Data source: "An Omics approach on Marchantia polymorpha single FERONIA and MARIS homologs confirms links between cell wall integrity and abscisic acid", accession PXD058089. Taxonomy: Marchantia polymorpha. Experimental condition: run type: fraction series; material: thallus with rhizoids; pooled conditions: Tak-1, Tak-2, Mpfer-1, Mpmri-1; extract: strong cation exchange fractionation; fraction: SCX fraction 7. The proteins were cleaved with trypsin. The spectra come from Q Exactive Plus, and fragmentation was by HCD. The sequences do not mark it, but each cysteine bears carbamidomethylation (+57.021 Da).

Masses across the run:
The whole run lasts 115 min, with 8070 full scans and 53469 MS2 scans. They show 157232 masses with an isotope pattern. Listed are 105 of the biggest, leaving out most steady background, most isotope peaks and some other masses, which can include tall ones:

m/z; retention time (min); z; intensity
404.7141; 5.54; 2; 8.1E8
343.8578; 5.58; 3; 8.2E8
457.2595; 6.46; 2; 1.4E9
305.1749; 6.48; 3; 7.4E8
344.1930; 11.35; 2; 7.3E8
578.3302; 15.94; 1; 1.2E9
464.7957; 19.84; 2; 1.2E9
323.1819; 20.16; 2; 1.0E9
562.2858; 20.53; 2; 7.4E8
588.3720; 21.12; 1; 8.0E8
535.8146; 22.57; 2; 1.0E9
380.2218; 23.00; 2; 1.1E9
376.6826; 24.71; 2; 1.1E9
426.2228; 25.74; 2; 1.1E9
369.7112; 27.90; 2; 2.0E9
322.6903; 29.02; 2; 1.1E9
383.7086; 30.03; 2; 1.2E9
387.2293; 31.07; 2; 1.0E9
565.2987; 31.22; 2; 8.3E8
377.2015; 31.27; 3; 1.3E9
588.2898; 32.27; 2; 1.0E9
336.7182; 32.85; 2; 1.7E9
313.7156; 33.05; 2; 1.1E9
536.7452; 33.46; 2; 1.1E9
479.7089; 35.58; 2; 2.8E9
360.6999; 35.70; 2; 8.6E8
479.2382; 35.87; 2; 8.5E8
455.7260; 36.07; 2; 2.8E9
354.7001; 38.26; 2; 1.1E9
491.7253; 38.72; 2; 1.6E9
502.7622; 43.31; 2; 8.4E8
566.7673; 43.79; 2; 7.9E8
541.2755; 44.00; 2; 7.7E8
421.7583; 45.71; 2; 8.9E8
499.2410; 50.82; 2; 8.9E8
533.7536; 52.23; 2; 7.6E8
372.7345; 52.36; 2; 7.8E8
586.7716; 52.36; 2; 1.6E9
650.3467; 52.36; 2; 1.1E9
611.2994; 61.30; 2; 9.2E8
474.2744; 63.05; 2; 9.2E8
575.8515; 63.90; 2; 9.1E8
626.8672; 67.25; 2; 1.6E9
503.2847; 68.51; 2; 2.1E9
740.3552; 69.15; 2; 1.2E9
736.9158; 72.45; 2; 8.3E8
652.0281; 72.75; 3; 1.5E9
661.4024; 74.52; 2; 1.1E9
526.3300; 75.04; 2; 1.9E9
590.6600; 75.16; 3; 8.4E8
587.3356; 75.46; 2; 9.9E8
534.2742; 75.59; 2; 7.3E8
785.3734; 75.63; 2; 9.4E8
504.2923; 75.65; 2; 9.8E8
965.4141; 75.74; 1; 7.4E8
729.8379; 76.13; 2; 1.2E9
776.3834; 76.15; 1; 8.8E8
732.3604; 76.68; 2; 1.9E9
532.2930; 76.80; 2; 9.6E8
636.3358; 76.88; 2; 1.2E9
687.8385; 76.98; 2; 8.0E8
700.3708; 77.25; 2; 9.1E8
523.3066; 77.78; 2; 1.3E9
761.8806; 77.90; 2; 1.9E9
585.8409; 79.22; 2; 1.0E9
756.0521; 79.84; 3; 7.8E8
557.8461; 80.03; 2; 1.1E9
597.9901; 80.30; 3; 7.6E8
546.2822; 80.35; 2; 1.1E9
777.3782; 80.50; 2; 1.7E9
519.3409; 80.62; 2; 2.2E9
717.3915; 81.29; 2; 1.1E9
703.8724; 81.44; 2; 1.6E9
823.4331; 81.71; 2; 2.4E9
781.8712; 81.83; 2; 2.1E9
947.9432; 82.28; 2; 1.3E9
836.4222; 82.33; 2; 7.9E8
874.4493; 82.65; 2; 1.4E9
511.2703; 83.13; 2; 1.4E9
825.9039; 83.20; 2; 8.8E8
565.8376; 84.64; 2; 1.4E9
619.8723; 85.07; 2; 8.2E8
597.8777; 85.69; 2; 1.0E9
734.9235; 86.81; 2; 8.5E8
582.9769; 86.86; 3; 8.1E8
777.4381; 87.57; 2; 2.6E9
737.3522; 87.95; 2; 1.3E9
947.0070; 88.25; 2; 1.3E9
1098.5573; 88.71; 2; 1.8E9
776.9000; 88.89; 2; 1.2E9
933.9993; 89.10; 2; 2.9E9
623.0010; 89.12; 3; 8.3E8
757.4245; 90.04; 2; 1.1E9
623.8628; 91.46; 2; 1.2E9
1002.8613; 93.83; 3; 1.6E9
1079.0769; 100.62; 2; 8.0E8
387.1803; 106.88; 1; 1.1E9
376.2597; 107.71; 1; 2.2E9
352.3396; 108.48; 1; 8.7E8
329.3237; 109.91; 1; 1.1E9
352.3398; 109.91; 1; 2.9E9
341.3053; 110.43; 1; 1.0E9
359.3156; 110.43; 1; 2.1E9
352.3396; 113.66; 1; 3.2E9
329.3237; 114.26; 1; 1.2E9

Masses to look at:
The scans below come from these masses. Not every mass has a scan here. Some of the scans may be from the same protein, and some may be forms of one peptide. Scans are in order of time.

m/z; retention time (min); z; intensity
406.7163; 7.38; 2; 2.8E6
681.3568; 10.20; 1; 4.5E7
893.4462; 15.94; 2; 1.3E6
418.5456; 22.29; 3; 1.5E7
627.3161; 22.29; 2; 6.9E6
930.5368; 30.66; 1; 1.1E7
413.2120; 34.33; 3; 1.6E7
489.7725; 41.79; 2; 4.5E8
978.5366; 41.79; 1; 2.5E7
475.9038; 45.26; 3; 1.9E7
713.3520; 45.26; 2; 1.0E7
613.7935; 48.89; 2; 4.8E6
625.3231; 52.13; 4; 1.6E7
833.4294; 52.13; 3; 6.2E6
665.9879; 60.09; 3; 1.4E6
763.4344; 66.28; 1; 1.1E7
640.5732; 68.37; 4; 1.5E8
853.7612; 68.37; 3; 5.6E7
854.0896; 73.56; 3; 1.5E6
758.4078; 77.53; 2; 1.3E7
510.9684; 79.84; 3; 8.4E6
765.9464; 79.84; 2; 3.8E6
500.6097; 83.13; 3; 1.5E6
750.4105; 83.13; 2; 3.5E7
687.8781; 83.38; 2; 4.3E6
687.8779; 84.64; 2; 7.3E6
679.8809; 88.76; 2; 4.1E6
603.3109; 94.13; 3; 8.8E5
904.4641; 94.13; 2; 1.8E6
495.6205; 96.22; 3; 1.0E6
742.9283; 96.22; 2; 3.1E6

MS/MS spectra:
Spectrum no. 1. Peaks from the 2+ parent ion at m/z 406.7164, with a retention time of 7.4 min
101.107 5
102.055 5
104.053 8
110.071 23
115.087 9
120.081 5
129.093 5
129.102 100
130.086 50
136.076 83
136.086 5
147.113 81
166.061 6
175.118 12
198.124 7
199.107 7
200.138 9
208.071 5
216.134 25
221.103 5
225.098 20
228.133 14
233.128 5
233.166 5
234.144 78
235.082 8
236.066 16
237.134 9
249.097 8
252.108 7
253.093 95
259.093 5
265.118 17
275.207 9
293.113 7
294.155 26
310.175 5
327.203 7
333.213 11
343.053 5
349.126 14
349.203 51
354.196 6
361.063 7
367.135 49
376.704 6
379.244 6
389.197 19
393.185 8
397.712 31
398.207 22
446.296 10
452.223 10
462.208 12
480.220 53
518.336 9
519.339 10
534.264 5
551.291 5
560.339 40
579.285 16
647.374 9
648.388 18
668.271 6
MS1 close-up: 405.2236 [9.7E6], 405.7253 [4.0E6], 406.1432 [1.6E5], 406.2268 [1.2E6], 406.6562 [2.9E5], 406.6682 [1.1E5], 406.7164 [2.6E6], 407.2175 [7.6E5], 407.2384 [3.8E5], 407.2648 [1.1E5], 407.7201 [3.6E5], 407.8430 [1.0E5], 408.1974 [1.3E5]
Possible sequences: {"DHNLVSK": 0.99}
Source protein: Choline transporter-like protein (AXG93_2960s1450, A0A176WA35)
Fragment ions: imm K = 101.107, imm H = 110.071, y1-H2O+ = 129.102, y1-NH3+ = 130.086, y1+ = 147.113, internal NL-CO = 200.138, y2-H2O+ = 216.134, a2+ = 225.098, internal NL = 228.133, y2+ = 234.144, b2-H2O+ = 235.082, internal HN = 252.108, b2+ = 253.093, internal NLV = 327.203, y3+ = 333.213, b3-H2O+ = 349.126, y6++ = 349.203, b3+ = 367.135, parent-H2O++ = 397.712, parent-NH3++ = 398.207, y4+ = 446.296, a4+ = 452.223, b4-H2O+ = 462.208, b4+ = 480.220, a5+ = 551.291, y5+ = 560.339, b5+ = 579.285

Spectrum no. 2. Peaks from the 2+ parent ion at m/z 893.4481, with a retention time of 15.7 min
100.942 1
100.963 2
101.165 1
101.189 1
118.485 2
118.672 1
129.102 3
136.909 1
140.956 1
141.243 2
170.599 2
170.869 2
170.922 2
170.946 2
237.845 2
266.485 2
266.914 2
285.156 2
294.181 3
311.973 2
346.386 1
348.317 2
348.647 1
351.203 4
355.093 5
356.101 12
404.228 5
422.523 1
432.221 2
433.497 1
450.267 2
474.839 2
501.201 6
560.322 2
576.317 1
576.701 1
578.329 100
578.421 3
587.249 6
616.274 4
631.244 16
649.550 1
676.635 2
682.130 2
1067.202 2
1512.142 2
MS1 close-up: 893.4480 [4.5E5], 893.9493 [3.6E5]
Possible sequences: unassigned

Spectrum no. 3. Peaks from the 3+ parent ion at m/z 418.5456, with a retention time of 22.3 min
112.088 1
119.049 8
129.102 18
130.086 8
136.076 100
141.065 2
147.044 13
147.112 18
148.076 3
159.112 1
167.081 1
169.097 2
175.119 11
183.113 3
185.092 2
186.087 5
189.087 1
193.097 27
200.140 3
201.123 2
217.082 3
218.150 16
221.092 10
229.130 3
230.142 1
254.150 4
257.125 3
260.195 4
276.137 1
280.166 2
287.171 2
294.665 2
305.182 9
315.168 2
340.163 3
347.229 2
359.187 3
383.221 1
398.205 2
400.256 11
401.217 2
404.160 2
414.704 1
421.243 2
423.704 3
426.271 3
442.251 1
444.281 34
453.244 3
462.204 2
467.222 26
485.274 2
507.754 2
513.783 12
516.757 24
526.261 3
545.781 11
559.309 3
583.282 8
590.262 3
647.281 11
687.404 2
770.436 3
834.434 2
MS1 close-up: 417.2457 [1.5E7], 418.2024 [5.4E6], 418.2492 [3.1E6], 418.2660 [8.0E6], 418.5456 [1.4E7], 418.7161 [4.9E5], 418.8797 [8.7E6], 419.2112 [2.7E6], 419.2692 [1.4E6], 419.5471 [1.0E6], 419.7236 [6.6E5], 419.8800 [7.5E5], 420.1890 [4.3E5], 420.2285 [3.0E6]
Possible sequences: {"YGGAAM(+15.99)KDPSLK": 0.99}
Source protein: acetylglutamate kinase (AXG93_2752s1960, A0A176VTP7)
Fragment ions: y1-H2O+ = 129.102, y1-NH3+ = 130.086, imm Y = 136.076, y1+ = 147.112, internal PS-H2O = 167.081, internal SL-H2O = 183.113, internal PS = 185.092, internal GGA = 186.087, a2+ = 193.097, internal SL = 201.123, b2+ = 221.092, internal GGAA = 257.125, y2+ = 260.195, internal M(+15.99)K = 276.137, y3+ = 347.229, y8-CH4SO++ = 421.243, y4-H2O+ = 426.271, y4+ = 444.281, y8++ = 453.244, internal AM(+15.99)KD = 462.204, y11-CH4SO++ = 513.783, y11++ = 545.781, y5+ = 559.309, y6+ = 687.404, y7-CH4SO+ = 770.436, y7+ = 834.434

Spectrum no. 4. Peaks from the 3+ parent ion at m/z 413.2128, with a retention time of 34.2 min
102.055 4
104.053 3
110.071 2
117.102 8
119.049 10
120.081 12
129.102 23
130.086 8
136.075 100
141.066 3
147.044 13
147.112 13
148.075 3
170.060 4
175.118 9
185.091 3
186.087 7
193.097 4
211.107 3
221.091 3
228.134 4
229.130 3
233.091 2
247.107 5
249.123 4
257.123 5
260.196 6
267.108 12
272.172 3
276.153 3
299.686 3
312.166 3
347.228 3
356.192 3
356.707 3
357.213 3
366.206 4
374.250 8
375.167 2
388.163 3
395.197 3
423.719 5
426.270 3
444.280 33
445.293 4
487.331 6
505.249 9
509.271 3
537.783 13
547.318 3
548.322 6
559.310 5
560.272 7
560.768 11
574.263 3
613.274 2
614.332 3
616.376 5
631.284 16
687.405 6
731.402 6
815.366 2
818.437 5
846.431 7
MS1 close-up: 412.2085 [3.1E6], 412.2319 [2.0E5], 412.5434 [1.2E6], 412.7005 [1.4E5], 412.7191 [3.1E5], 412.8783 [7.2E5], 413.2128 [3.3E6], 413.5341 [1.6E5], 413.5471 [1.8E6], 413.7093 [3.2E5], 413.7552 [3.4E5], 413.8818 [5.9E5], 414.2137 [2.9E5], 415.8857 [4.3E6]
Relative to scan 3, the neutral mass is about 16.00 Da lighter. Recurring here: scan 3's b2+, y1+, y2+, y3+, y4+, y5+ and y6+. Moved by the same mass, divided by the ion's charge: scan 3's y7+ to 818.437, y11++ to 537.783.
Possible sequences: {"YGGAAMKDPSLK": 0.99}
Source protein: acetylglutamate kinase (AXG93_2752s1960, A0A176VTP7)
Fragment ions: imm M = 104.053, y1-H2O+ = 129.102, y1-NH3+ = 130.086, imm Y = 136.075, y1+ = 147.112, internal PS = 185.091, internal GGA = 186.087, a2+ = 193.097, b2+ = 221.091, internal GGAA = 257.123, y2+ = 260.196, y3+ = 347.228, internal MKD = 375.167, y4-H2O+ = 426.270, y4+ = 444.280, y10++ = 509.271, y11++ = 537.783, y5+ = 559.310, y6+ = 687.405, y7+ = 818.437

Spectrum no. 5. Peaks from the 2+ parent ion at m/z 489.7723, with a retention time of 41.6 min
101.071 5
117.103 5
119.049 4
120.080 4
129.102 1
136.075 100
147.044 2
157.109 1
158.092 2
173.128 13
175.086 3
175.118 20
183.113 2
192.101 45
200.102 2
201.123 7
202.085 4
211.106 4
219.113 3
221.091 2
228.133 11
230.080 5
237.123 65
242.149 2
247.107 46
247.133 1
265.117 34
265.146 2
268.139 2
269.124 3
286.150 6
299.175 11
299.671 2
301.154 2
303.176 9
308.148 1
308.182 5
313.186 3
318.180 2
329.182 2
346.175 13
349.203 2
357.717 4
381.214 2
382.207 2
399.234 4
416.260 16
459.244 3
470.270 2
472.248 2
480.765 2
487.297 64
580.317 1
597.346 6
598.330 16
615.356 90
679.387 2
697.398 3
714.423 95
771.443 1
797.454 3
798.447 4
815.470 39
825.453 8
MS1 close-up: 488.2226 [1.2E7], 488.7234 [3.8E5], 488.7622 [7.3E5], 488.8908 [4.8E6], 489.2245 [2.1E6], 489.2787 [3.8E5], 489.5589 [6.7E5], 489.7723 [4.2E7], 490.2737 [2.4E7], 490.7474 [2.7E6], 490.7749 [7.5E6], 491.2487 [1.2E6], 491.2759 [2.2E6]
Possible sequences: {"YTVQALQR": 0.99}
Source protein: Fructose-bisphosphate aldolase (MARPO_0031s0128, A0A2R6X7T8)
Fragment ions: imm Q = 101.071, imm Y = 136.075, y1-H2O+ = 157.109, y1-NH3+ = 158.092, internal TV-CO = 173.128, y1+ = 175.118, internal TV-H2O = 183.113, internal QA = 200.102, internal TV = 201.123, internal VQ = 228.133, a2+ = 237.123, internal LQ = 242.149, b2-H2O+ = 247.107, b2+ = 265.117, y2-NH3+ = 286.150, y5-NH3++ = 299.671, y2+ = 303.176, y5++ = 308.182, internal QAL = 313.186, internal TVQ = 329.182, b3-H2O+ = 346.175, y6-NH3++ = 349.203, y6++ = 357.717, y3-NH3+ = 399.234, y3+ = 416.260, y4-NH3+ = 470.270, parent-H2O++ = 480.765, y4+ = 487.297, y5-NH3+ = 598.330, y5+ = 615.356, y6-NH3+ = 697.398, y6+ = 714.423, y7-H2O+ = 797.454, y7-NH3+ = 798.447, y7+ = 815.470

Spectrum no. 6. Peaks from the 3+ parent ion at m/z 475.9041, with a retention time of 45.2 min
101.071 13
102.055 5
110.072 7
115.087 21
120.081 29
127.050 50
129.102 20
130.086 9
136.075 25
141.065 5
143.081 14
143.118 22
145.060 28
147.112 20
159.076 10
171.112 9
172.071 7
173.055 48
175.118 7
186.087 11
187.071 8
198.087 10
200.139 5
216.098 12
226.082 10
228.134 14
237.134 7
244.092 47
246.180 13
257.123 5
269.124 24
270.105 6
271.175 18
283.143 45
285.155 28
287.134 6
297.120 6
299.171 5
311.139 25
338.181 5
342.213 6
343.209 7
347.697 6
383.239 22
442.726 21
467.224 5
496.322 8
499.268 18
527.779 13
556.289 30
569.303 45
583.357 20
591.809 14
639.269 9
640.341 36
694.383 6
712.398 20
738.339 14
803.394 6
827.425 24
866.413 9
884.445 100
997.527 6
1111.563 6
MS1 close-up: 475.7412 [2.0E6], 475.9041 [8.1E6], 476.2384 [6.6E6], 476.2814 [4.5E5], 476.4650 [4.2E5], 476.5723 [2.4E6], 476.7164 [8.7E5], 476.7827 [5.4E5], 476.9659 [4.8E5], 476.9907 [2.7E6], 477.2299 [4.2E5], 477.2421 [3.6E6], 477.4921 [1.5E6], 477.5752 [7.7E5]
Possible sequences: {"GDAAGGLGDESLHVK": 0.99}
Source protein: Fructose-bisphosphate aldolase (MARPO_0031s0128, A0A2R6X7T8)
Fragment ions: imm E = 102.055, imm H = 110.072, internal AA-CO = 115.087, y1-H2O+ = 129.102, y1-NH3+ = 130.086, internal AA = 143.081, internal GL-CO = 143.118, a2+ = 145.060, y1+ = 147.112, internal DA-CO = 159.076, internal GL = 171.112, b2+ = 173.055, internal AGG = 186.087, internal DA = 187.071, a3+ = 216.098, b3-H2O+ = 226.082, internal GGL = 228.134, internal HV = 237.134, b3+ = 244.092, y2+ = 246.180, internal AAGG = 257.123, internal GGLG = 285.155, b4-H2O+ = 297.120, internal AGGL = 299.171, internal SLH = 338.181, y6-H2O++ = 347.697, y3+ = 383.239, y8++ = 442.726, internal ESLH = 467.224, y4+ = 496.322, y9++ = 499.268, y10++ = 527.779, y11++ = 556.289, y5+ = 583.357, y12++ = 591.809, y6-H2O+ = 694.383, y6+ = 712.398, y7+ = 827.425, y8+ = 884.445, y9+ = 997.527, y11+ = 1111.563

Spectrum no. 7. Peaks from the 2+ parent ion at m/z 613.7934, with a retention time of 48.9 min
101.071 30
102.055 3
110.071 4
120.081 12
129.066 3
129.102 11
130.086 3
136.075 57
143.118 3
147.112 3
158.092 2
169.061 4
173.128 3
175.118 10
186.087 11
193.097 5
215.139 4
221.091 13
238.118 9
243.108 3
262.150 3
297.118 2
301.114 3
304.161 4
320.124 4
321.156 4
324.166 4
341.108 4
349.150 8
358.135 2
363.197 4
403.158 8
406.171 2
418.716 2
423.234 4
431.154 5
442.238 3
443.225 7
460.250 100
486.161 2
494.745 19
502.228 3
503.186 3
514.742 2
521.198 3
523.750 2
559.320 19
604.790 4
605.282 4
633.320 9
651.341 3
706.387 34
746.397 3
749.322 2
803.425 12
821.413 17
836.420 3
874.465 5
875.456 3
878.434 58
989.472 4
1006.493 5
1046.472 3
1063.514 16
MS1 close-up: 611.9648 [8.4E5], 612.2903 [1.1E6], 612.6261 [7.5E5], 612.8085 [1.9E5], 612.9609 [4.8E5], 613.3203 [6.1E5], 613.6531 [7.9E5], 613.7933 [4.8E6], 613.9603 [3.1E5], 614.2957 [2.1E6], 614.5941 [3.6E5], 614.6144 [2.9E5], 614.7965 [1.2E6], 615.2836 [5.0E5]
Possible sequences: {"YGQGDFVPTSR": 0.99}
Source protein: Uncharacterized protein (Mp_7g10600, A0AAF6BY54)
Fragment ions: imm Q = 101.071, imm F = 120.081, imm Y = 136.075, y1-NH3+ = 158.092, y1+ = 175.118, internal GQ = 186.087, a2+ = 193.097, b2+ = 221.091, internal GQG = 243.108, y2+ = 262.150, internal QGD = 301.114, internal GDF = 320.124, a3+ = 321.156, b3+ = 349.150, internal GQGD = 358.135, y3+ = 363.197, b4+ = 406.171, y4-H2O+ = 442.238, y4-NH3+ = 443.225, y4+ = 460.250, y9-H2O++ = 494.745, b5-H2O+ = 503.186, b5+ = 521.198, y10-NH3++ = 523.750, y5+ = 559.320, parent-H2O++ = 604.790, parent-NH3++ = 605.282, y6+ = 706.387, b7-H2O+ = 749.322, y7+ = 821.413, y8+ = 878.434, y9-NH3+ = 989.472, y9+ = 1006.493, y10+ = 1063.514

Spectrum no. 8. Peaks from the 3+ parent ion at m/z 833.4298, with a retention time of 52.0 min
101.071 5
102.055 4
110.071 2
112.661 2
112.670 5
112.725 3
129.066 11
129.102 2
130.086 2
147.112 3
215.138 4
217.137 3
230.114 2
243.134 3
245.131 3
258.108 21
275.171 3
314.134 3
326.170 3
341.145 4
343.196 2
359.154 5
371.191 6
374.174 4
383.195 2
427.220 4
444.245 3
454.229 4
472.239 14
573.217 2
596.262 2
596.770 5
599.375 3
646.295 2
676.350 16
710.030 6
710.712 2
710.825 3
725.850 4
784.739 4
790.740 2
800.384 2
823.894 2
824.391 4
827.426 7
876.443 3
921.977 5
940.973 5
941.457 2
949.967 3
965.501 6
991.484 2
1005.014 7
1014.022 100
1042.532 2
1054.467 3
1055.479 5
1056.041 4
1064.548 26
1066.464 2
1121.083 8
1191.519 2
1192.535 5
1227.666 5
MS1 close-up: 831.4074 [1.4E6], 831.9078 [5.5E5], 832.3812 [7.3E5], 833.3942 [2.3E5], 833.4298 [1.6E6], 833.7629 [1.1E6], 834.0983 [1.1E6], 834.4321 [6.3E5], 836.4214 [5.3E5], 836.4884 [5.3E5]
Possible sequences: {"GAELTPSGSEDKVSEQQRPLLEK": 0.90}
Source protein: Choline transporter-like protein (AXG93_2960s1450, A0A176WA35)
Fragment ions: a2+ = 101.071, imm E = 102.055, b2+ = 129.066, y1-H2O+ = 129.102, y1-NH3+ = 130.086, y1+ = 147.112, internal LT = 215.138, a3+ = 230.114, internal EL = 243.134, b3+ = 258.108, a4+ = 343.196, b4+ = 371.191, a5+ = 444.245, b5-H2O+ = 454.229, b5+ = 472.239, internal PSGSED = 573.217, y5+ = 599.375, y21+++ = 790.740, b9+ = 800.384, parent-H2O+++ = 827.426, y16++ = 921.977, b18-H2O++ = 941.457, y17++ = 965.501, y18-H2O++ = 1005.014, y18++ = 1014.022, y19-NH3++ = 1056.041, y19++ = 1064.548, y20++ = 1121.083, y10+ = 1227.666
Apparently also in the isolation window: LMEVHGDYSEEVGAK, charge 2, m/z 832.38; its peaks: b2+ = 245.131, y3+ = 275.171, b3+ = 374.174, y10+ = 1054.467, y11+ = 1191.519

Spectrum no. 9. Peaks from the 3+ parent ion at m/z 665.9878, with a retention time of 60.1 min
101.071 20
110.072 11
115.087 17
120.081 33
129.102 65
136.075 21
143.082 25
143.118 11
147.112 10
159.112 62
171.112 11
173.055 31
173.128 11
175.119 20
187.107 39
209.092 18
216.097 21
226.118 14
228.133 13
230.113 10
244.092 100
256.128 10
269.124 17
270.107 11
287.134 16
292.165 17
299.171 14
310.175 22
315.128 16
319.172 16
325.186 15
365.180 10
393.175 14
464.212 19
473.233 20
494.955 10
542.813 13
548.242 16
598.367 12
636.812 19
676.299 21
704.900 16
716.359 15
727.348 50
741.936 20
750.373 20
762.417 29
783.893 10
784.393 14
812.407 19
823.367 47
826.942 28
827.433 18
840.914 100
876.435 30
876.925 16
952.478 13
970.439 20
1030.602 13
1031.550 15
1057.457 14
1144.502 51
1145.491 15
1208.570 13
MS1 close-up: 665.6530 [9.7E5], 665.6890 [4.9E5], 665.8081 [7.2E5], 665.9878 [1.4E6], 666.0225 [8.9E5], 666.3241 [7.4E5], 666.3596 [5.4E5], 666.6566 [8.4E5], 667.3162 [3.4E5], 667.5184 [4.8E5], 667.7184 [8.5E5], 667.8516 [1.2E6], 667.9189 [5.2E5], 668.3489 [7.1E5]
Possible sequences: {"GDAAGGLGDESLHVKDYKY picked at isotope +1": 0.99}
Source protein: Fructose-bisphosphate aldolase (MARPO_0031s0128, A0A2R6X7T8)
Fragment ions: imm H = 110.072, imm Y = 136.075, b2+ = 173.055, a3+ = 216.097, internal GGL = 228.133, b3+ = 244.092, a4+ = 287.134, y2-H2O+ = 292.165, internal AGGL = 299.171, y2+ = 310.175, b4+ = 315.128, y3+ = 473.233, y5+ = 716.359, y12++ = 727.348, y13++ = 783.893, y13++ iso1 = 784.393, y14++ = 812.407, y15++ = 840.914, y16++ = 876.435, y7+ = 952.478

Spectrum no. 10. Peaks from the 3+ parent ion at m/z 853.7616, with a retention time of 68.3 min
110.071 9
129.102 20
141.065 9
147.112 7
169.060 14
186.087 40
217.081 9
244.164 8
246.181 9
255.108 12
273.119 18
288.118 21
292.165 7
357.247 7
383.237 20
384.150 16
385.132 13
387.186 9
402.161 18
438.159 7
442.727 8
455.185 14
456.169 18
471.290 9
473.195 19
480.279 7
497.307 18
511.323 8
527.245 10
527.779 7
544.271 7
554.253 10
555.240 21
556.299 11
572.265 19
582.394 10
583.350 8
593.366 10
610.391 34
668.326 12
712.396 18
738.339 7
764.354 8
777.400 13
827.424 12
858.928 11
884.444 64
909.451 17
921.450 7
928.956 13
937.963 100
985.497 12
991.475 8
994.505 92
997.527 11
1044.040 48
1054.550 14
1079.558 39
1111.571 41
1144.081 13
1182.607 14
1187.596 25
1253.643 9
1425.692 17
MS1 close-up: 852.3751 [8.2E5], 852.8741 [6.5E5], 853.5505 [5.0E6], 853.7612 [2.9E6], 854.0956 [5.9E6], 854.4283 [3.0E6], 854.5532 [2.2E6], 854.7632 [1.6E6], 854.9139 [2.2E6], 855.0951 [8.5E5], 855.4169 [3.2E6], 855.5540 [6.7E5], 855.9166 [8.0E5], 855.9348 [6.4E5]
Relative to scan 6, the neutral mass is about 1133.57 Da heavier. Recurring here: that scan's y5+, y6+, y7+, y8+, y8++, y9+, y10++ and y11+.
Possible sequences: {"ANSEAVLGTYKGDAAGGLGDESLHVK": 0.99}
Source protein: Fructose-bisphosphate aldolase (MARPO_0031s0128, A0A2R6X7T8)
Fragment ions: imm H = 110.071, y1-H2O+ = 129.102, y1+ = 147.112, b2-NH3+ = 169.060, b2+ = 186.087, internal SE = 217.081, y2+ = 246.181, b3-H2O+ = 255.108, b3+ = 273.119, internal SEA = 288.118, internal YK = 292.165, y3+ = 383.237, b4-H2O+ = 384.150, b4-NH3+ = 385.132, internal SEAV = 387.186, b4+ = 402.161, y8++ = 442.727, b5-H2O+ = 455.185, b5-NH3+ = 456.169, b5+ = 473.195, y10++ = 527.779, a6+ = 544.271, b6-H2O+ = 554.253, b6-NH3+ = 555.240, b6+ = 572.265, y5+ = 583.350, b7-NH3+ = 668.326, y6+ = 712.396, y16++ = 777.400, y7+ = 827.424, y17++ = 858.928, y8+ = 884.444, y18++ = 909.451, y19-H2O++ = 928.956, y19++ = 937.963, y20-H2O++ = 985.497, y20++ = 994.505, y9+ = 997.527, y21++ = 1044.040, y10+ = 1054.550, y22++ = 1079.558, y11+ = 1111.571, y23++ = 1144.081, y12+ = 1182.607, y24++ = 1187.596, y13+ = 1253.643, y15+ = 1425.692

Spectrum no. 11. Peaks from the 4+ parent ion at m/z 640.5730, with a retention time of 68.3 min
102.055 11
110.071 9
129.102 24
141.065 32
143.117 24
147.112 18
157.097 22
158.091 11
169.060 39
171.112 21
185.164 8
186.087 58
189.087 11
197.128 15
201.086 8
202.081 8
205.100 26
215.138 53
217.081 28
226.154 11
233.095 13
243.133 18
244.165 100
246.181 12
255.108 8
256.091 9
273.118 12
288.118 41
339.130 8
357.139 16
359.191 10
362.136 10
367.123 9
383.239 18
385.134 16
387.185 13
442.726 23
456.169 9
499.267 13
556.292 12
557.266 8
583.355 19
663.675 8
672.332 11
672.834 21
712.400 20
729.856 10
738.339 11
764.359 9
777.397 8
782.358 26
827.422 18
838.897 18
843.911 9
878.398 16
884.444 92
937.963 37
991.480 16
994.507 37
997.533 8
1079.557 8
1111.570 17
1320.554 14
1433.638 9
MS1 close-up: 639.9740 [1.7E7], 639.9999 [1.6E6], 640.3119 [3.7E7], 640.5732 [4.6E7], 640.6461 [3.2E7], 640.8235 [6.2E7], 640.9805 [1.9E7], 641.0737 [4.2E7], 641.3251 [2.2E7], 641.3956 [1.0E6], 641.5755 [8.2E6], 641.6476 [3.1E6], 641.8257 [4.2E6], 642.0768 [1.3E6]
Same neutral mass as scan 10, in a different charge state and at about the same time. Shared peaks include that scan's y8+, y8++, y9+, y11+, y16++, y19++, y20++ and y22++.
Possible sequences: {"ANSEAVLGTYKGDAAGGLGDESLHVK": 0.99}
Source protein: Fructose-bisphosphate aldolase (MARPO_0031s0128, A0A2R6X7T8)
Fragment ions: imm E = 102.055, imm H = 110.071, y1-H2O+ = 129.102, internal AV-CO = 143.117, y1+ = 147.112, a2+ = 158.091, b2-NH3+ = 169.060, internal AV = 171.112, b2+ = 186.087, internal SE-CO = 189.087, internal EA = 201.086, internal NS = 202.081, internal SE = 217.081, y2+ = 246.181, b3-H2O+ = 255.108, b3-NH3+ = 256.091, b3+ = 273.118, internal SEA = 288.118, y3+ = 383.239, b4-NH3+ = 385.134, internal SEAV = 387.185, y8++ = 442.726, b5-NH3+ = 456.169, y9++ = 499.267, y11++ = 556.292, y5+ = 583.355, y6+ = 712.400, y16++ = 777.397, y7+ = 827.422, y8+ = 884.444, y19++ = 937.963, y20++ = 994.507, y9+ = 997.533, y22++ = 1079.557, y11+ = 1111.570

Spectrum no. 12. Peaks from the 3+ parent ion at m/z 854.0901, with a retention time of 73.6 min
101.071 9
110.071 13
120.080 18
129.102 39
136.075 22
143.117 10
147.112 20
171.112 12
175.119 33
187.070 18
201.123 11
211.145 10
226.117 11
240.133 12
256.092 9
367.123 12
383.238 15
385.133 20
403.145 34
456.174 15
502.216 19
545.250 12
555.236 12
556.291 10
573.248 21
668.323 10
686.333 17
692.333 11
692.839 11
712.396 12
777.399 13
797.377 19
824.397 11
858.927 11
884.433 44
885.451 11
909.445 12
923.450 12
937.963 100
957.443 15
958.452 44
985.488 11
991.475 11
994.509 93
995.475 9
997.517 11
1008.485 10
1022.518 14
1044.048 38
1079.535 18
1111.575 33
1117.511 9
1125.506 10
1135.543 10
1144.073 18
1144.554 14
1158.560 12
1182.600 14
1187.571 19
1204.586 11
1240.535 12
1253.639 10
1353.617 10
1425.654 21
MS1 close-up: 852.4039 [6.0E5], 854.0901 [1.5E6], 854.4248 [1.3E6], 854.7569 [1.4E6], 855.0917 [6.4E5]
Relative to scan 10, the neutral mass is about 0.99 Da heavier. Shared peaks include that scan's y13+, y16++, y17++, y18++, y19++, y20++, y21++ and y23++. Moved by the same mass: that scan's b2+ to 187.070, b4+ to 403.145, b6+ to 573.248.
Possible sequences: {"AN(+0.98)SEAVLGTYKGDAAGGLGDESLHVK": 0.98}
Source protein: Fructose-bisphosphate aldolase (MARPO_0031s0128, A0A2R6X7T8)
Fragment ions: imm H = 110.071, y1-H2O+ = 129.102, imm Y = 136.075, internal AV-CO = 143.117, y1+ = 147.112, internal AV = 171.112, b2+ = 187.070, internal SL = 201.123, b3-H2O+ = 256.092, y3+ = 383.238, b4-H2O+ = 385.133, b4+ = 403.145, b5-H2O+ = 456.174, a6+ = 545.250, b6-H2O+ = 555.236, y11++ = 556.291, b6+ = 573.248, b7-H2O+ = 668.323, b7+ = 686.333, y6+ = 712.396, y16++ = 777.399, y17++ = 858.927, y8+ = 884.433, y18++ = 909.445, y19++ = 937.963, y20-H2O++ = 985.488, y20++ = 994.509, y9+ = 997.517, y21++ = 1044.048, y11+ = 1111.575, b11+ = 1135.543, y23++ = 1144.073, y12+ = 1182.600, y13+ = 1253.639

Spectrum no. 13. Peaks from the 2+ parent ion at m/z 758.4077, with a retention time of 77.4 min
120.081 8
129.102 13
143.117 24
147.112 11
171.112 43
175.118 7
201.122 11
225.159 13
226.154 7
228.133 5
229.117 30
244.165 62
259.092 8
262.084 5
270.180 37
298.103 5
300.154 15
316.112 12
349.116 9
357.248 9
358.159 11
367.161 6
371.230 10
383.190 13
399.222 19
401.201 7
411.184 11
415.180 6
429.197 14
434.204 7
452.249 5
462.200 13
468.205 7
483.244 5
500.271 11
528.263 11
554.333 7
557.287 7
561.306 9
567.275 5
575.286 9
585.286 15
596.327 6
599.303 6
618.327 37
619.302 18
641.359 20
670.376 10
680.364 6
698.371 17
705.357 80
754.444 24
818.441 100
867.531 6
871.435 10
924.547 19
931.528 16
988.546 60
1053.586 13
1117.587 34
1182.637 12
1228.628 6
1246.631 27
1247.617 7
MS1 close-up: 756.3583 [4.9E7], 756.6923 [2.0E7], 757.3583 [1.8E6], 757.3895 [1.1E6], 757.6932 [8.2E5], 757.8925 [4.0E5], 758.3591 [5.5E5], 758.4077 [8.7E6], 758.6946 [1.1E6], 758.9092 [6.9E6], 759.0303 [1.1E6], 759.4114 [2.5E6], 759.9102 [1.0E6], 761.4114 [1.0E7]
Possible sequences: {"GLVEEGIISGGM(+15.99)IPK": 0.99}
Source protein: acetylglutamate kinase (AXG93_2752s1960, A0A176VTP7)
Fragment ions: y1-H2O+ = 129.102, a2+ = 143.117, y1+ = 147.112, b2+ = 171.112, internal IS = 201.122, y2-H2O+ = 226.154, internal VE = 229.117, y2+ = 244.165, internal EE = 259.092, internal GGM(+15.99) = 262.084, b3+ = 270.180, internal EEG-H2O = 298.103, internal EGI = 300.154, internal EEG = 316.112, internal SGGM(+15.99) = 349.116, y3+ = 357.248, internal VEE = 358.159, a4+ = 371.230, b4+ = 399.222, internal VEEG = 415.180, internal EEGI = 429.197, a5+ = 500.271, b5+ = 528.263, a6+ = 557.287, y5+ = 561.306, b6-H2O+ = 567.275, b6+ = 585.286, y6+ = 618.327, y7-CH4SO+ = 641.359, a7+ = 670.376, b7-H2O+ = 680.364, b7+ = 698.371, y7+ = 705.357, y8-CH4SO+ = 754.444, y8+ = 818.441, y9-CH4SO+ = 867.531, y10-CH4SO+ = 924.547, y9+ = 931.528, y10+ = 988.546, y11-CH4SO+ = 1053.586, y11+ = 1117.587, y12-CH4SO+ = 1182.637, y12-H2O+ = 1228.628, y12+ = 1246.631

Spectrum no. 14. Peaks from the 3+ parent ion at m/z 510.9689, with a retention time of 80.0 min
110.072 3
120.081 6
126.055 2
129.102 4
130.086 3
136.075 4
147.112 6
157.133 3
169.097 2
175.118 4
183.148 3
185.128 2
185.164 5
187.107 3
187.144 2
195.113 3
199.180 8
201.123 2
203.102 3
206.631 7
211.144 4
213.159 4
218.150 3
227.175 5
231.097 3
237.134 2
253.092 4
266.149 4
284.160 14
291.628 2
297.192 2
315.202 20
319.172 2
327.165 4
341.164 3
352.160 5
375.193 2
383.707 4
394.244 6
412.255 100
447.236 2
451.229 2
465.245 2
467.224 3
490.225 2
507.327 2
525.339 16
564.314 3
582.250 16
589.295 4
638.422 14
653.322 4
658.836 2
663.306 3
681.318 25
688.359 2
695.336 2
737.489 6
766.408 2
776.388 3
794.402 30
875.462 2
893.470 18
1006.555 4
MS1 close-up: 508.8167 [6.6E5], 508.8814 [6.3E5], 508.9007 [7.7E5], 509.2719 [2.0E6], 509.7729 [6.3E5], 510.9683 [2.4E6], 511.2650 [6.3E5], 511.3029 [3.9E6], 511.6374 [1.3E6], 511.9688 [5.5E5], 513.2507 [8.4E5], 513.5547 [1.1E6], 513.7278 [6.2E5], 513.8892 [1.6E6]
Possible sequences: {"TEVHDVLVLLPPAK": 0.99}
Source protein: Choline transporter-like protein (AXG93_2960s1450, A0A176WA35)
Fragment ions: imm H = 110.072, y1-H2O+ = 129.102, y1-NH3+ = 130.086, y1+ = 147.112, internal PA = 169.097, internal LP-CO = 183.148, internal VL-CO = 185.164, internal PP = 195.113, internal LL-CO = 199.180, y2-NH3+ = 201.123, a2+ = 203.102, y4++ = 206.631, internal LP = 211.144, internal VL = 213.159, y2+ = 218.150, internal LL = 227.175, b2+ = 231.097, internal VH = 237.134, internal HD = 253.092, internal PPA = 266.149, b5++ = 291.628, y3-H2O+ = 297.192, y3+ = 315.202, b6++ = 341.164, internal VHD = 352.160, y4-H2O+ = 394.244, y4+ = 412.255, b8++ = 447.236, internal VHDV = 451.229, internal HDVL = 465.245, b4+ = 467.224, y5+ = 525.339, b5+ = 582.250, y6+ = 638.422, a6+ = 653.322, b6-H2O+ = 663.306, b6+ = 681.318, y7+ = 737.489, a7+ = 766.408, b7-H2O+ = 776.388, b7+ = 794.402, b8-H2O+ = 875.462, b8+ = 893.470, b9+ = 1006.555

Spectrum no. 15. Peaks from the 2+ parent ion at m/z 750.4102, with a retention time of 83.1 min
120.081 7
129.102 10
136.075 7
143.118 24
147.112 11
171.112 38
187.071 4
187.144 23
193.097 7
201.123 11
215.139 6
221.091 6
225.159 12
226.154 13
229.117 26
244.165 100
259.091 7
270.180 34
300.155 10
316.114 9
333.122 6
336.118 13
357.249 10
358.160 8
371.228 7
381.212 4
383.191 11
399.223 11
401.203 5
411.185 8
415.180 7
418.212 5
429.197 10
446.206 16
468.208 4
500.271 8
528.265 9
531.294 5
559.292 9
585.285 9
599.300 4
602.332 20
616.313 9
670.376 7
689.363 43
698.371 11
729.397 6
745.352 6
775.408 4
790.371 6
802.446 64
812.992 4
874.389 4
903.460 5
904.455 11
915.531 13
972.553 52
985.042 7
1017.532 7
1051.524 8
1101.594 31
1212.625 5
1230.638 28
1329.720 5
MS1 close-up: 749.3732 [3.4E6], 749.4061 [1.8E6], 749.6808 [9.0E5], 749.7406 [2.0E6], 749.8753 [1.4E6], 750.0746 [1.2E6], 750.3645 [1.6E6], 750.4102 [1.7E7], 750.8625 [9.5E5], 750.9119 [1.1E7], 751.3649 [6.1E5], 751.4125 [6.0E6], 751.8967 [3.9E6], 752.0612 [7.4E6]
Relative to scan 13, this peptide measures about 15.99 Da lighter. Shared peaks include scan 13's b3+, b4+, b5+, b6+, b7+, y1+, y2+ and y3+. Shifted by that mass: scan 13's y6+ to 602.332, y7+ to 689.363, y8+ to 802.446, y9+ to 915.531, y10+ to 972.553.
Possible sequences: {"GLVEEGIISGGMIPK": 0.99}
Source protein: acetylglutamate kinase (AXG93_2752s1960, A0A176VTP7)
Fragment ions: y1-H2O+ = 129.102, a2+ = 143.118, y1+ = 147.112, b2+ = 171.112, internal EG = 187.071, internal IS = 201.123, y2-H2O+ = 226.154, internal VE = 229.117, y2+ = 244.165, internal EE = 259.091, b3+ = 270.180, internal EGI = 300.155, internal EEG = 316.114, internal SGGM = 333.122, y3+ = 357.249, internal VEE = 358.160, a4+ = 371.228, b4-H2O+ = 381.212, b4+ = 399.223, internal VEEG = 415.180, internal EEGI = 429.197, a5+ = 500.271, b5+ = 528.265, b6+ = 585.285, y6+ = 602.332, a7+ = 670.376, y7+ = 689.363, b7+ = 698.371, y8+ = 802.446, y9+ = 915.531, y10+ = 972.553, y11+ = 1101.594, y12-H2O+ = 1212.625, y12+ = 1230.638

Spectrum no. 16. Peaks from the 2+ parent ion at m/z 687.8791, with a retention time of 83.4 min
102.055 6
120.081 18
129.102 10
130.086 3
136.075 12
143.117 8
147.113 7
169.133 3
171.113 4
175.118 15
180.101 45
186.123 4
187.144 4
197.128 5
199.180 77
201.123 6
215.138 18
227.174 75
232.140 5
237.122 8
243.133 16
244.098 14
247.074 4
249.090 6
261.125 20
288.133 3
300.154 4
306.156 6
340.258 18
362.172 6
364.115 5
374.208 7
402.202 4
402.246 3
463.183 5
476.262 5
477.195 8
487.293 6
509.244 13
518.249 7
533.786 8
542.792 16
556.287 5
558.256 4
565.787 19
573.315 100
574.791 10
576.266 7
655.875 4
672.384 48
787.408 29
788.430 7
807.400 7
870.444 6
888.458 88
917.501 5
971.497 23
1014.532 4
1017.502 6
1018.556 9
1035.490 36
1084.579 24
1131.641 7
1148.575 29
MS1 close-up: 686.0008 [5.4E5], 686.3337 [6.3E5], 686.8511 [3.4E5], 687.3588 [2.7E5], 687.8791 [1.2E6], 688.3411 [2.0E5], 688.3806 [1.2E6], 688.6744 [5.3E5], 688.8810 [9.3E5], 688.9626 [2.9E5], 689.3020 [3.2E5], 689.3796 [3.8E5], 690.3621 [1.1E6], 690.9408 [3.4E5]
Possible sequences: {"LILM(+15.99)TDVPGLMR": 0.99}
Source protein: acetylglutamate kinase (AXG93_2752s1960, A0A176VTP7)
Fragment ions: internal GL-CO = 143.117, internal VP-CO = 169.133, internal GL = 171.113, y1+ = 175.118, internal VP = 197.128, a2+ = 199.180, b2+ = 227.174, internal M(+15.99)T = 249.090, internal LM(+15.99) = 261.125, y2+ = 306.156, b3+ = 340.258, internal LM(+15.99)T = 362.172, internal M(+15.99)TD = 364.115, internal ILM(+15.99) = 374.208, internal M(+15.99)TDV = 463.183, y4+ = 476.262, b4+ = 487.293, y9-H2O++ = 509.244, y9++ = 518.249, y10-CH4SO++ = 542.792, y5-NH3+ = 556.287, y10-H2O++ = 565.787, y5+ = 573.315, y10++ = 574.791, parent-CH4SO++ = 655.875, y6+ = 672.384, y7+ = 787.408, y8-H2O+ = 870.444, y8+ = 888.458, y9-CH4SO+ = 971.497, y9+ = 1035.490, y10-CH4SO+ = 1084.579, y10+ = 1148.575

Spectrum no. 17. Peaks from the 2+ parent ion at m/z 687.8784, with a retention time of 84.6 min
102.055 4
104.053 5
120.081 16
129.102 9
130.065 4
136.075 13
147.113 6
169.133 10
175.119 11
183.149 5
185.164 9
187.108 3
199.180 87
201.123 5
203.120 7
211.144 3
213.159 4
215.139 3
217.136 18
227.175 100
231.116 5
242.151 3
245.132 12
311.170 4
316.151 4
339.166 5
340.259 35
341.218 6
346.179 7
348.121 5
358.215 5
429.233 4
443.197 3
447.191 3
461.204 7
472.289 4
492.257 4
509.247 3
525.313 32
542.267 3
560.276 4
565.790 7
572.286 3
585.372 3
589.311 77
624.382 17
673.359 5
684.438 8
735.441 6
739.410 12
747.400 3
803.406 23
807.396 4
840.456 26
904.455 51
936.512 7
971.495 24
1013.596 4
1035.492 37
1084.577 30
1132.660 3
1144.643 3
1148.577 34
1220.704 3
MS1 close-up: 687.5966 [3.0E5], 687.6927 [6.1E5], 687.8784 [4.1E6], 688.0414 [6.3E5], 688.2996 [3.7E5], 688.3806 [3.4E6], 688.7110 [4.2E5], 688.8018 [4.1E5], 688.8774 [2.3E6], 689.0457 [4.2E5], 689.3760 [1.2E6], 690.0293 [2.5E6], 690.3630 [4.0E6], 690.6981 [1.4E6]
Same precursor as scan 16. A modification may sit on another residue here, which would move the fragments between the two sites. Recurring here: that scan's b2+, b3+, y1+, y9+ and y10+.
Possible sequences: {"LILMTDVPGLM(+15.99)R": 0.99}
Source protein: acetylglutamate kinase (AXG93_2752s1960, A0A176VTP7)
Fragment ions: imm M = 104.053, y1+ = 175.119, a2+ = 199.180, internal LM-CO = 217.136, b2+ = 227.175, internal LM = 245.132, internal TDV = 316.151, b3+ = 340.259, internal LMT = 346.179, internal MTD = 348.121, internal ILM = 358.215, internal MTDV = 447.191, internal LMTD = 461.204, y4+ = 492.257, y9-H2O++ = 509.247, y5-CH4SO+ = 525.313, y10-H2O++ = 565.790, y5-NH3+ = 572.286, y5+ = 589.311, y6-CH4SO+ = 624.382, y7-CH4SO+ = 739.410, y7+ = 803.406, y8-CH4SO+ = 840.456, y8+ = 904.455, y9-CH4SO+ = 971.495, y9+ = 1035.492, y10-CH4SO+ = 1084.577, y10+ = 1148.577

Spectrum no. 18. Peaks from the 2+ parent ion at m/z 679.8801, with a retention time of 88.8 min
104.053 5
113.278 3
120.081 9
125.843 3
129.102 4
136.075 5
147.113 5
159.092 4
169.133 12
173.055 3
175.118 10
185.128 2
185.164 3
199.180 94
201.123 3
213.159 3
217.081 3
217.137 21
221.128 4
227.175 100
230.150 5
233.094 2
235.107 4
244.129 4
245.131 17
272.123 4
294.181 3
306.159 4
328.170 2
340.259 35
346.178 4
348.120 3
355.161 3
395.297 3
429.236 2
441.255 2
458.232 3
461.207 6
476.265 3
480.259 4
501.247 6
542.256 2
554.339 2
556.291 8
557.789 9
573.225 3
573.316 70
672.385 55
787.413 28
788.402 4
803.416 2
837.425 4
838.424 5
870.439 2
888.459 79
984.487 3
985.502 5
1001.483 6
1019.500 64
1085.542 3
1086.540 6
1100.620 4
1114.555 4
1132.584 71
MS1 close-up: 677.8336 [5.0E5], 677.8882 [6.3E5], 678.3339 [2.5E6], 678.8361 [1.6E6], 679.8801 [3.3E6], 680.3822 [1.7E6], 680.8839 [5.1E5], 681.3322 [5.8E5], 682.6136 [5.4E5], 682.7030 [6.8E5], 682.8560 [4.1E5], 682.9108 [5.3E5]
Compared with scan 17, the neutral mass is about 16.00 Da lighter. Shared peaks include scan 17's b2+, b3+ and y1+. Shifted by that mass: scan 17's y4+ to 476.265, y5+ to 573.316, y7+ to 787.413, y8+ to 888.459, y9+ to 1019.500.
Possible sequences: {"LILMTDVPGLMR": 0.99}
Source protein: acetylglutamate kinase (AXG93_2752s1960, A0A176VTP7)
Fragment ions: imm M = 104.053, y1+ = 175.118, a2+ = 199.180, internal TD = 217.081, internal LM-CO = 217.137, b2+ = 227.175, internal MT = 233.094, internal LM = 245.131, y2+ = 306.159, internal LMT-H2O = 328.170, b3+ = 340.259, internal LMT = 346.178, internal MTD = 348.120, internal LMTD = 461.207, y4+ = 476.265, y9-H2O++ = 501.247, b5-H2O+ = 554.339, y5-NH3+ = 556.291, y10-H2O++ = 557.789, y5+ = 573.316, y6+ = 672.385, y7+ = 787.413, y8+ = 888.459, y9-H2O+ = 1001.483, y9+ = 1019.500, y10+ = 1132.584

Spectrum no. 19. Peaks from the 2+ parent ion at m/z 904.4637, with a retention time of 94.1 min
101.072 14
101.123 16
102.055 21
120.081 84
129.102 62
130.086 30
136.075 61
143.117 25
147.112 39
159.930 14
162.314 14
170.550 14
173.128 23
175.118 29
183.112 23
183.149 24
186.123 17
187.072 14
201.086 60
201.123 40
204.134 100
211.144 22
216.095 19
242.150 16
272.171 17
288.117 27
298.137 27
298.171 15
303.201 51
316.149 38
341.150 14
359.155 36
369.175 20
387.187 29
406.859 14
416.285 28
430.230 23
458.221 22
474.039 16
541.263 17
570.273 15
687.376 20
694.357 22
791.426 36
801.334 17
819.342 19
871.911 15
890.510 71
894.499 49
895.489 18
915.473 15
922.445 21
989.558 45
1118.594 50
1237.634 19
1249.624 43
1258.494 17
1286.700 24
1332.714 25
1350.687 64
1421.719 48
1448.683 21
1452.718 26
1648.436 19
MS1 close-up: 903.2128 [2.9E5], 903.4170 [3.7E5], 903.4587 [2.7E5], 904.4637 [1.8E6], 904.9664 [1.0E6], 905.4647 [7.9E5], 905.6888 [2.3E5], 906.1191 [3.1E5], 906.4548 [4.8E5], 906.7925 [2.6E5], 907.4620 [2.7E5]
Possible sequences: {"VTDAATMEVVEM(+15.99)VLVGK": 0.99}
Source protein: acetylglutamate kinase (AXG93_2752s1960, A0A176VTP7)
Fragment ions: imm E = 102.055, y1-H2O+ = 129.102, y1-NH3+ = 130.086, y1+ = 147.112, a2+ = 173.128, b2-H2O+ = 183.112, y2-H2O+ = 186.123, internal DA = 187.072, b2+ = 201.123, y2+ = 204.134, internal TDA = 288.117, b3-H2O+ = 298.137, y3+ = 303.201, b3+ = 316.149, internal TDAA = 359.155, b4-H2O+ = 369.175, b4+ = 387.187, y4+ = 416.285, a5+ = 430.230, b5+ = 458.221, b6-H2O+ = 541.263, y7+ = 791.426, b8-H2O+ = 801.334, b8+ = 819.342, y8+ = 890.510, y9+ = 989.558, y10+ = 1118.594, y11+ = 1249.624, y12-CH4SO+ = 1286.700, y12-H2O+ = 1332.714, y12+ = 1350.687, y13+ = 1421.719

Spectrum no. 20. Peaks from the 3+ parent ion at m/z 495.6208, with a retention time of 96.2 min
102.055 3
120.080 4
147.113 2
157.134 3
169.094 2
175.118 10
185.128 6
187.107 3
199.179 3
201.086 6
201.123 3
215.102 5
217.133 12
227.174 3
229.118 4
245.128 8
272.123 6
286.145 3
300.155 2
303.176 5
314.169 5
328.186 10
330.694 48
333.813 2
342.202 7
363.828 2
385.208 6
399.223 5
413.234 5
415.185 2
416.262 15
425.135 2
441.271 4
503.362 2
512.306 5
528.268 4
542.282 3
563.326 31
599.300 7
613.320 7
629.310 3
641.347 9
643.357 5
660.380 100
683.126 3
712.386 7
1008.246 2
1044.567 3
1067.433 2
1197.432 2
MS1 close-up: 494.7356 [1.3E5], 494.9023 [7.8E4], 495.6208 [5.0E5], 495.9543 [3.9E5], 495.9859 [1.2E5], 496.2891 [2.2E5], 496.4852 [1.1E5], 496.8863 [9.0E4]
Possible sequences: {"VDILAEALPFIQR": 0.99}
Source protein: acetylglutamate kinase (AXG93_2752s1960, A0A176VTP7)
Fragment ions: imm E = 102.055, imm F = 120.080, internal LA-CO = 157.134, y1+ = 175.118, internal LA = 185.128, a2+ = 187.107, internal IL-CO = 199.179, internal AE = 201.086, internal DI-CO = 201.123, b2+ = 215.102, internal PF-CO = 217.133, internal IL = 227.174, internal DI = 229.118, internal PF = 245.128, internal AEA = 272.123, y2+ = 303.176, internal LAE = 314.169, b3+ = 328.186, y5++ = 330.694, internal DIL = 342.202, internal LAEA = 385.208, internal DILA = 413.234, y3+ = 416.262, b4+ = 441.271, b5+ = 512.306, y4+ = 563.326, b6+ = 641.347, y5-NH3+ = 643.357, y5+ = 660.380, b7+ = 712.386

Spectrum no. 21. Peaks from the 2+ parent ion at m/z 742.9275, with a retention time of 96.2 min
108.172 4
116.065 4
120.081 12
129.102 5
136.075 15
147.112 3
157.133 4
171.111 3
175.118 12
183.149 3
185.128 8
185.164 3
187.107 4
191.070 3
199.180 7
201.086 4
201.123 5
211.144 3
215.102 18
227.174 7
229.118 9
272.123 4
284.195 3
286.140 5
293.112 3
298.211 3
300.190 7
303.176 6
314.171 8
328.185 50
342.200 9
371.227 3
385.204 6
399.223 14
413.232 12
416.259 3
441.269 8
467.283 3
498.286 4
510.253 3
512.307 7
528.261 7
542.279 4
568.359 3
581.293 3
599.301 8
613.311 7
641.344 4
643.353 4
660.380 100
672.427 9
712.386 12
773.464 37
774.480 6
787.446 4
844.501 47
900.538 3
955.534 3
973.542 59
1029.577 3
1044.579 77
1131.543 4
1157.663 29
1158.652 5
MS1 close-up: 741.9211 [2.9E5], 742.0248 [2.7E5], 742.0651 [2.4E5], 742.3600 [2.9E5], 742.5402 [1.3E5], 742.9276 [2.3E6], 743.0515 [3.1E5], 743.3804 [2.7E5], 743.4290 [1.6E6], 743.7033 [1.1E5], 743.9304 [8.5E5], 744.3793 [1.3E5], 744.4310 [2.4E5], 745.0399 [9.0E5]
Same neutral mass as scan 20, in a different charge state and at about the same time. The peaks in common include that scan's b4+, b5+, b6+, b7+, y1+, y2+, y3+ and y5+.
Possible sequences: {"VDILAEALPFIQR": 0.99}
Source protein: acetylglutamate kinase (AXG93_2752s1960, A0A176VTP7)
Fragment ions: imm F = 120.081, internal LA-CO = 157.133, y1+ = 175.118, internal LP-CO = 183.149, internal LA = 185.128, a2+ = 187.107, internal IL-CO = 199.180, internal AE = 201.086, internal DI-CO = 201.123, internal LP = 211.144, b2+ = 215.102, internal IL = 227.174, internal DI = 229.118, internal AEA = 272.123, internal ILA = 298.211, a3+ = 300.190, y2+ = 303.176, internal LAE = 314.171, b3+ = 328.185, internal DIL = 342.200, internal LAEA = 385.204, y3+ = 416.259, b4+ = 441.269, b5+ = 512.307, b6+ = 641.344, y5-NH3+ = 643.353, y5+ = 660.380, b7+ = 712.386, y6+ = 773.464, y7+ = 844.501, y8-H2O+ = 955.534, y8+ = 973.542, y9+ = 1044.579, y10+ = 1157.663

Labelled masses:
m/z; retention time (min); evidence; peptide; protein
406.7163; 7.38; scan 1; DHNLVSK; Choline transporter-like protein (A0A176WA35)
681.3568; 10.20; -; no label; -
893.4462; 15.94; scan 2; no label; -
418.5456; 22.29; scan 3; YGGAAM(+15.99)KDPSLK; acetylglutamate kinase (A0A176VTP7)
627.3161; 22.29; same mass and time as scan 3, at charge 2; YGGAAM(+15.99)KDPSLK; acetylglutamate kinase (A0A176VTP7)
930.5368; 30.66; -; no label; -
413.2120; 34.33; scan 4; YGGAAMKDPSLK; acetylglutamate kinase (A0A176VTP7)
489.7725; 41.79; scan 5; YTVQALQR; Fructose-bisphosphate aldolase (A0A2R6X7T8)
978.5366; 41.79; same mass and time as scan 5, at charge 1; YTVQALQR; Fructose-bisphosphate aldolase (A0A2R6X7T8)
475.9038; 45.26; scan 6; GDAAGGLGDESLHVK; Fructose-bisphosphate aldolase (A0A2R6X7T8)
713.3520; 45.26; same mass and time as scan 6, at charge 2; GDAAGGLGDESLHVK; Fructose-bisphosphate aldolase (A0A2R6X7T8)
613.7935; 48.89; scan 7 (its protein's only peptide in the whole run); YGQGDFVPTSR; Uncharacterized protein (A0AAF6BY54) (rests on one peptide)
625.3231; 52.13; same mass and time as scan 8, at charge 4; GAELTPSGSEDKVSEQQRPLLEK; Choline transporter-like protein (A0A176WA35)
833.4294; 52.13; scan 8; GAELTPSGSEDKVSEQQRPLLEK; Choline transporter-like protein (A0A176WA35)
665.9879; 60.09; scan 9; GDAAGGLGDESLHVKDYKY picked at isotope +1; Fructose-bisphosphate aldolase (A0A2R6X7T8)
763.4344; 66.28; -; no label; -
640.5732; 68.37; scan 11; ANSEAVLGTYKGDAAGGLGDESLHVK; Fructose-bisphosphate aldolase (A0A2R6X7T8)
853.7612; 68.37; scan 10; ANSEAVLGTYKGDAAGGLGDESLHVK; Fructose-bisphosphate aldolase (A0A2R6X7T8)
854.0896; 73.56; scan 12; AN(+0.98)SEAVLGTYKGDAAGGLGDESLHVK; Fructose-bisphosphate aldolase (A0A2R6X7T8)
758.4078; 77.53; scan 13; GLVEEGIISGGM(+15.99)IPK; acetylglutamate kinase (A0A176VTP7)
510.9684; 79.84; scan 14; TEVHDVLVLLPPAK; Choline transporter-like protein (A0A176WA35)
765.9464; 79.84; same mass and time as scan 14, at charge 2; TEVHDVLVLLPPAK; Choline transporter-like protein (A0A176WA35)
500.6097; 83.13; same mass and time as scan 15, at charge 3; GLVEEGIISGGMIPK; acetylglutamate kinase (A0A176VTP7)
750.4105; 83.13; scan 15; GLVEEGIISGGMIPK; acetylglutamate kinase (A0A176VTP7)
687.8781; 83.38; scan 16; LILM(+15.99)TDVPGLMR; acetylglutamate kinase (A0A176VTP7)
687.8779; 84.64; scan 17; LILMTDVPGLM(+15.99)R; acetylglutamate kinase (A0A176VTP7)
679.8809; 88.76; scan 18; LILMTDVPGLMR; acetylglutamate kinase (A0A176VTP7)
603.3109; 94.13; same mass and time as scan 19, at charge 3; VTDAATMEVVEM(+15.99)VLVGK; acetylglutamate kinase (A0A176VTP7)
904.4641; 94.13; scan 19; VTDAATMEVVEM(+15.99)VLVGK; acetylglutamate kinase (A0A176VTP7)
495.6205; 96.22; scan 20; VDILAEALPFIQR; acetylglutamate kinase (A0A176VTP7)
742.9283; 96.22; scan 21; VDILAEALPFIQR; acetylglutamate kinase (A0A176VTP7)

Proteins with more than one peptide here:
- Scans 1, 8 and 14: 3 peptides of Choline transporter-like protein (AXG93_2960s1450, A0A176WA35). These scans cover residues 2-24 and 540-560 of its 570 residues.
- Scans 3, 4, 13, 15, 16, 17, 18, 19, 20 and 21: 5 peptides of acetylglutamate kinase (AXG93_2752s1960, A0A176VTP7). These scans cover residues 73-85, 95-106, 152-168, 262-273 and 292-306 of its 371 residues.
- Scans 5, 6, 9, 10, 11 and 12: 4 peptides of Fructose-bisphosphate aldolase (MARPO_0031s0128, A0A2R6X7T8). These scans cover residues 246-253 and 328-357 of its 357 residues.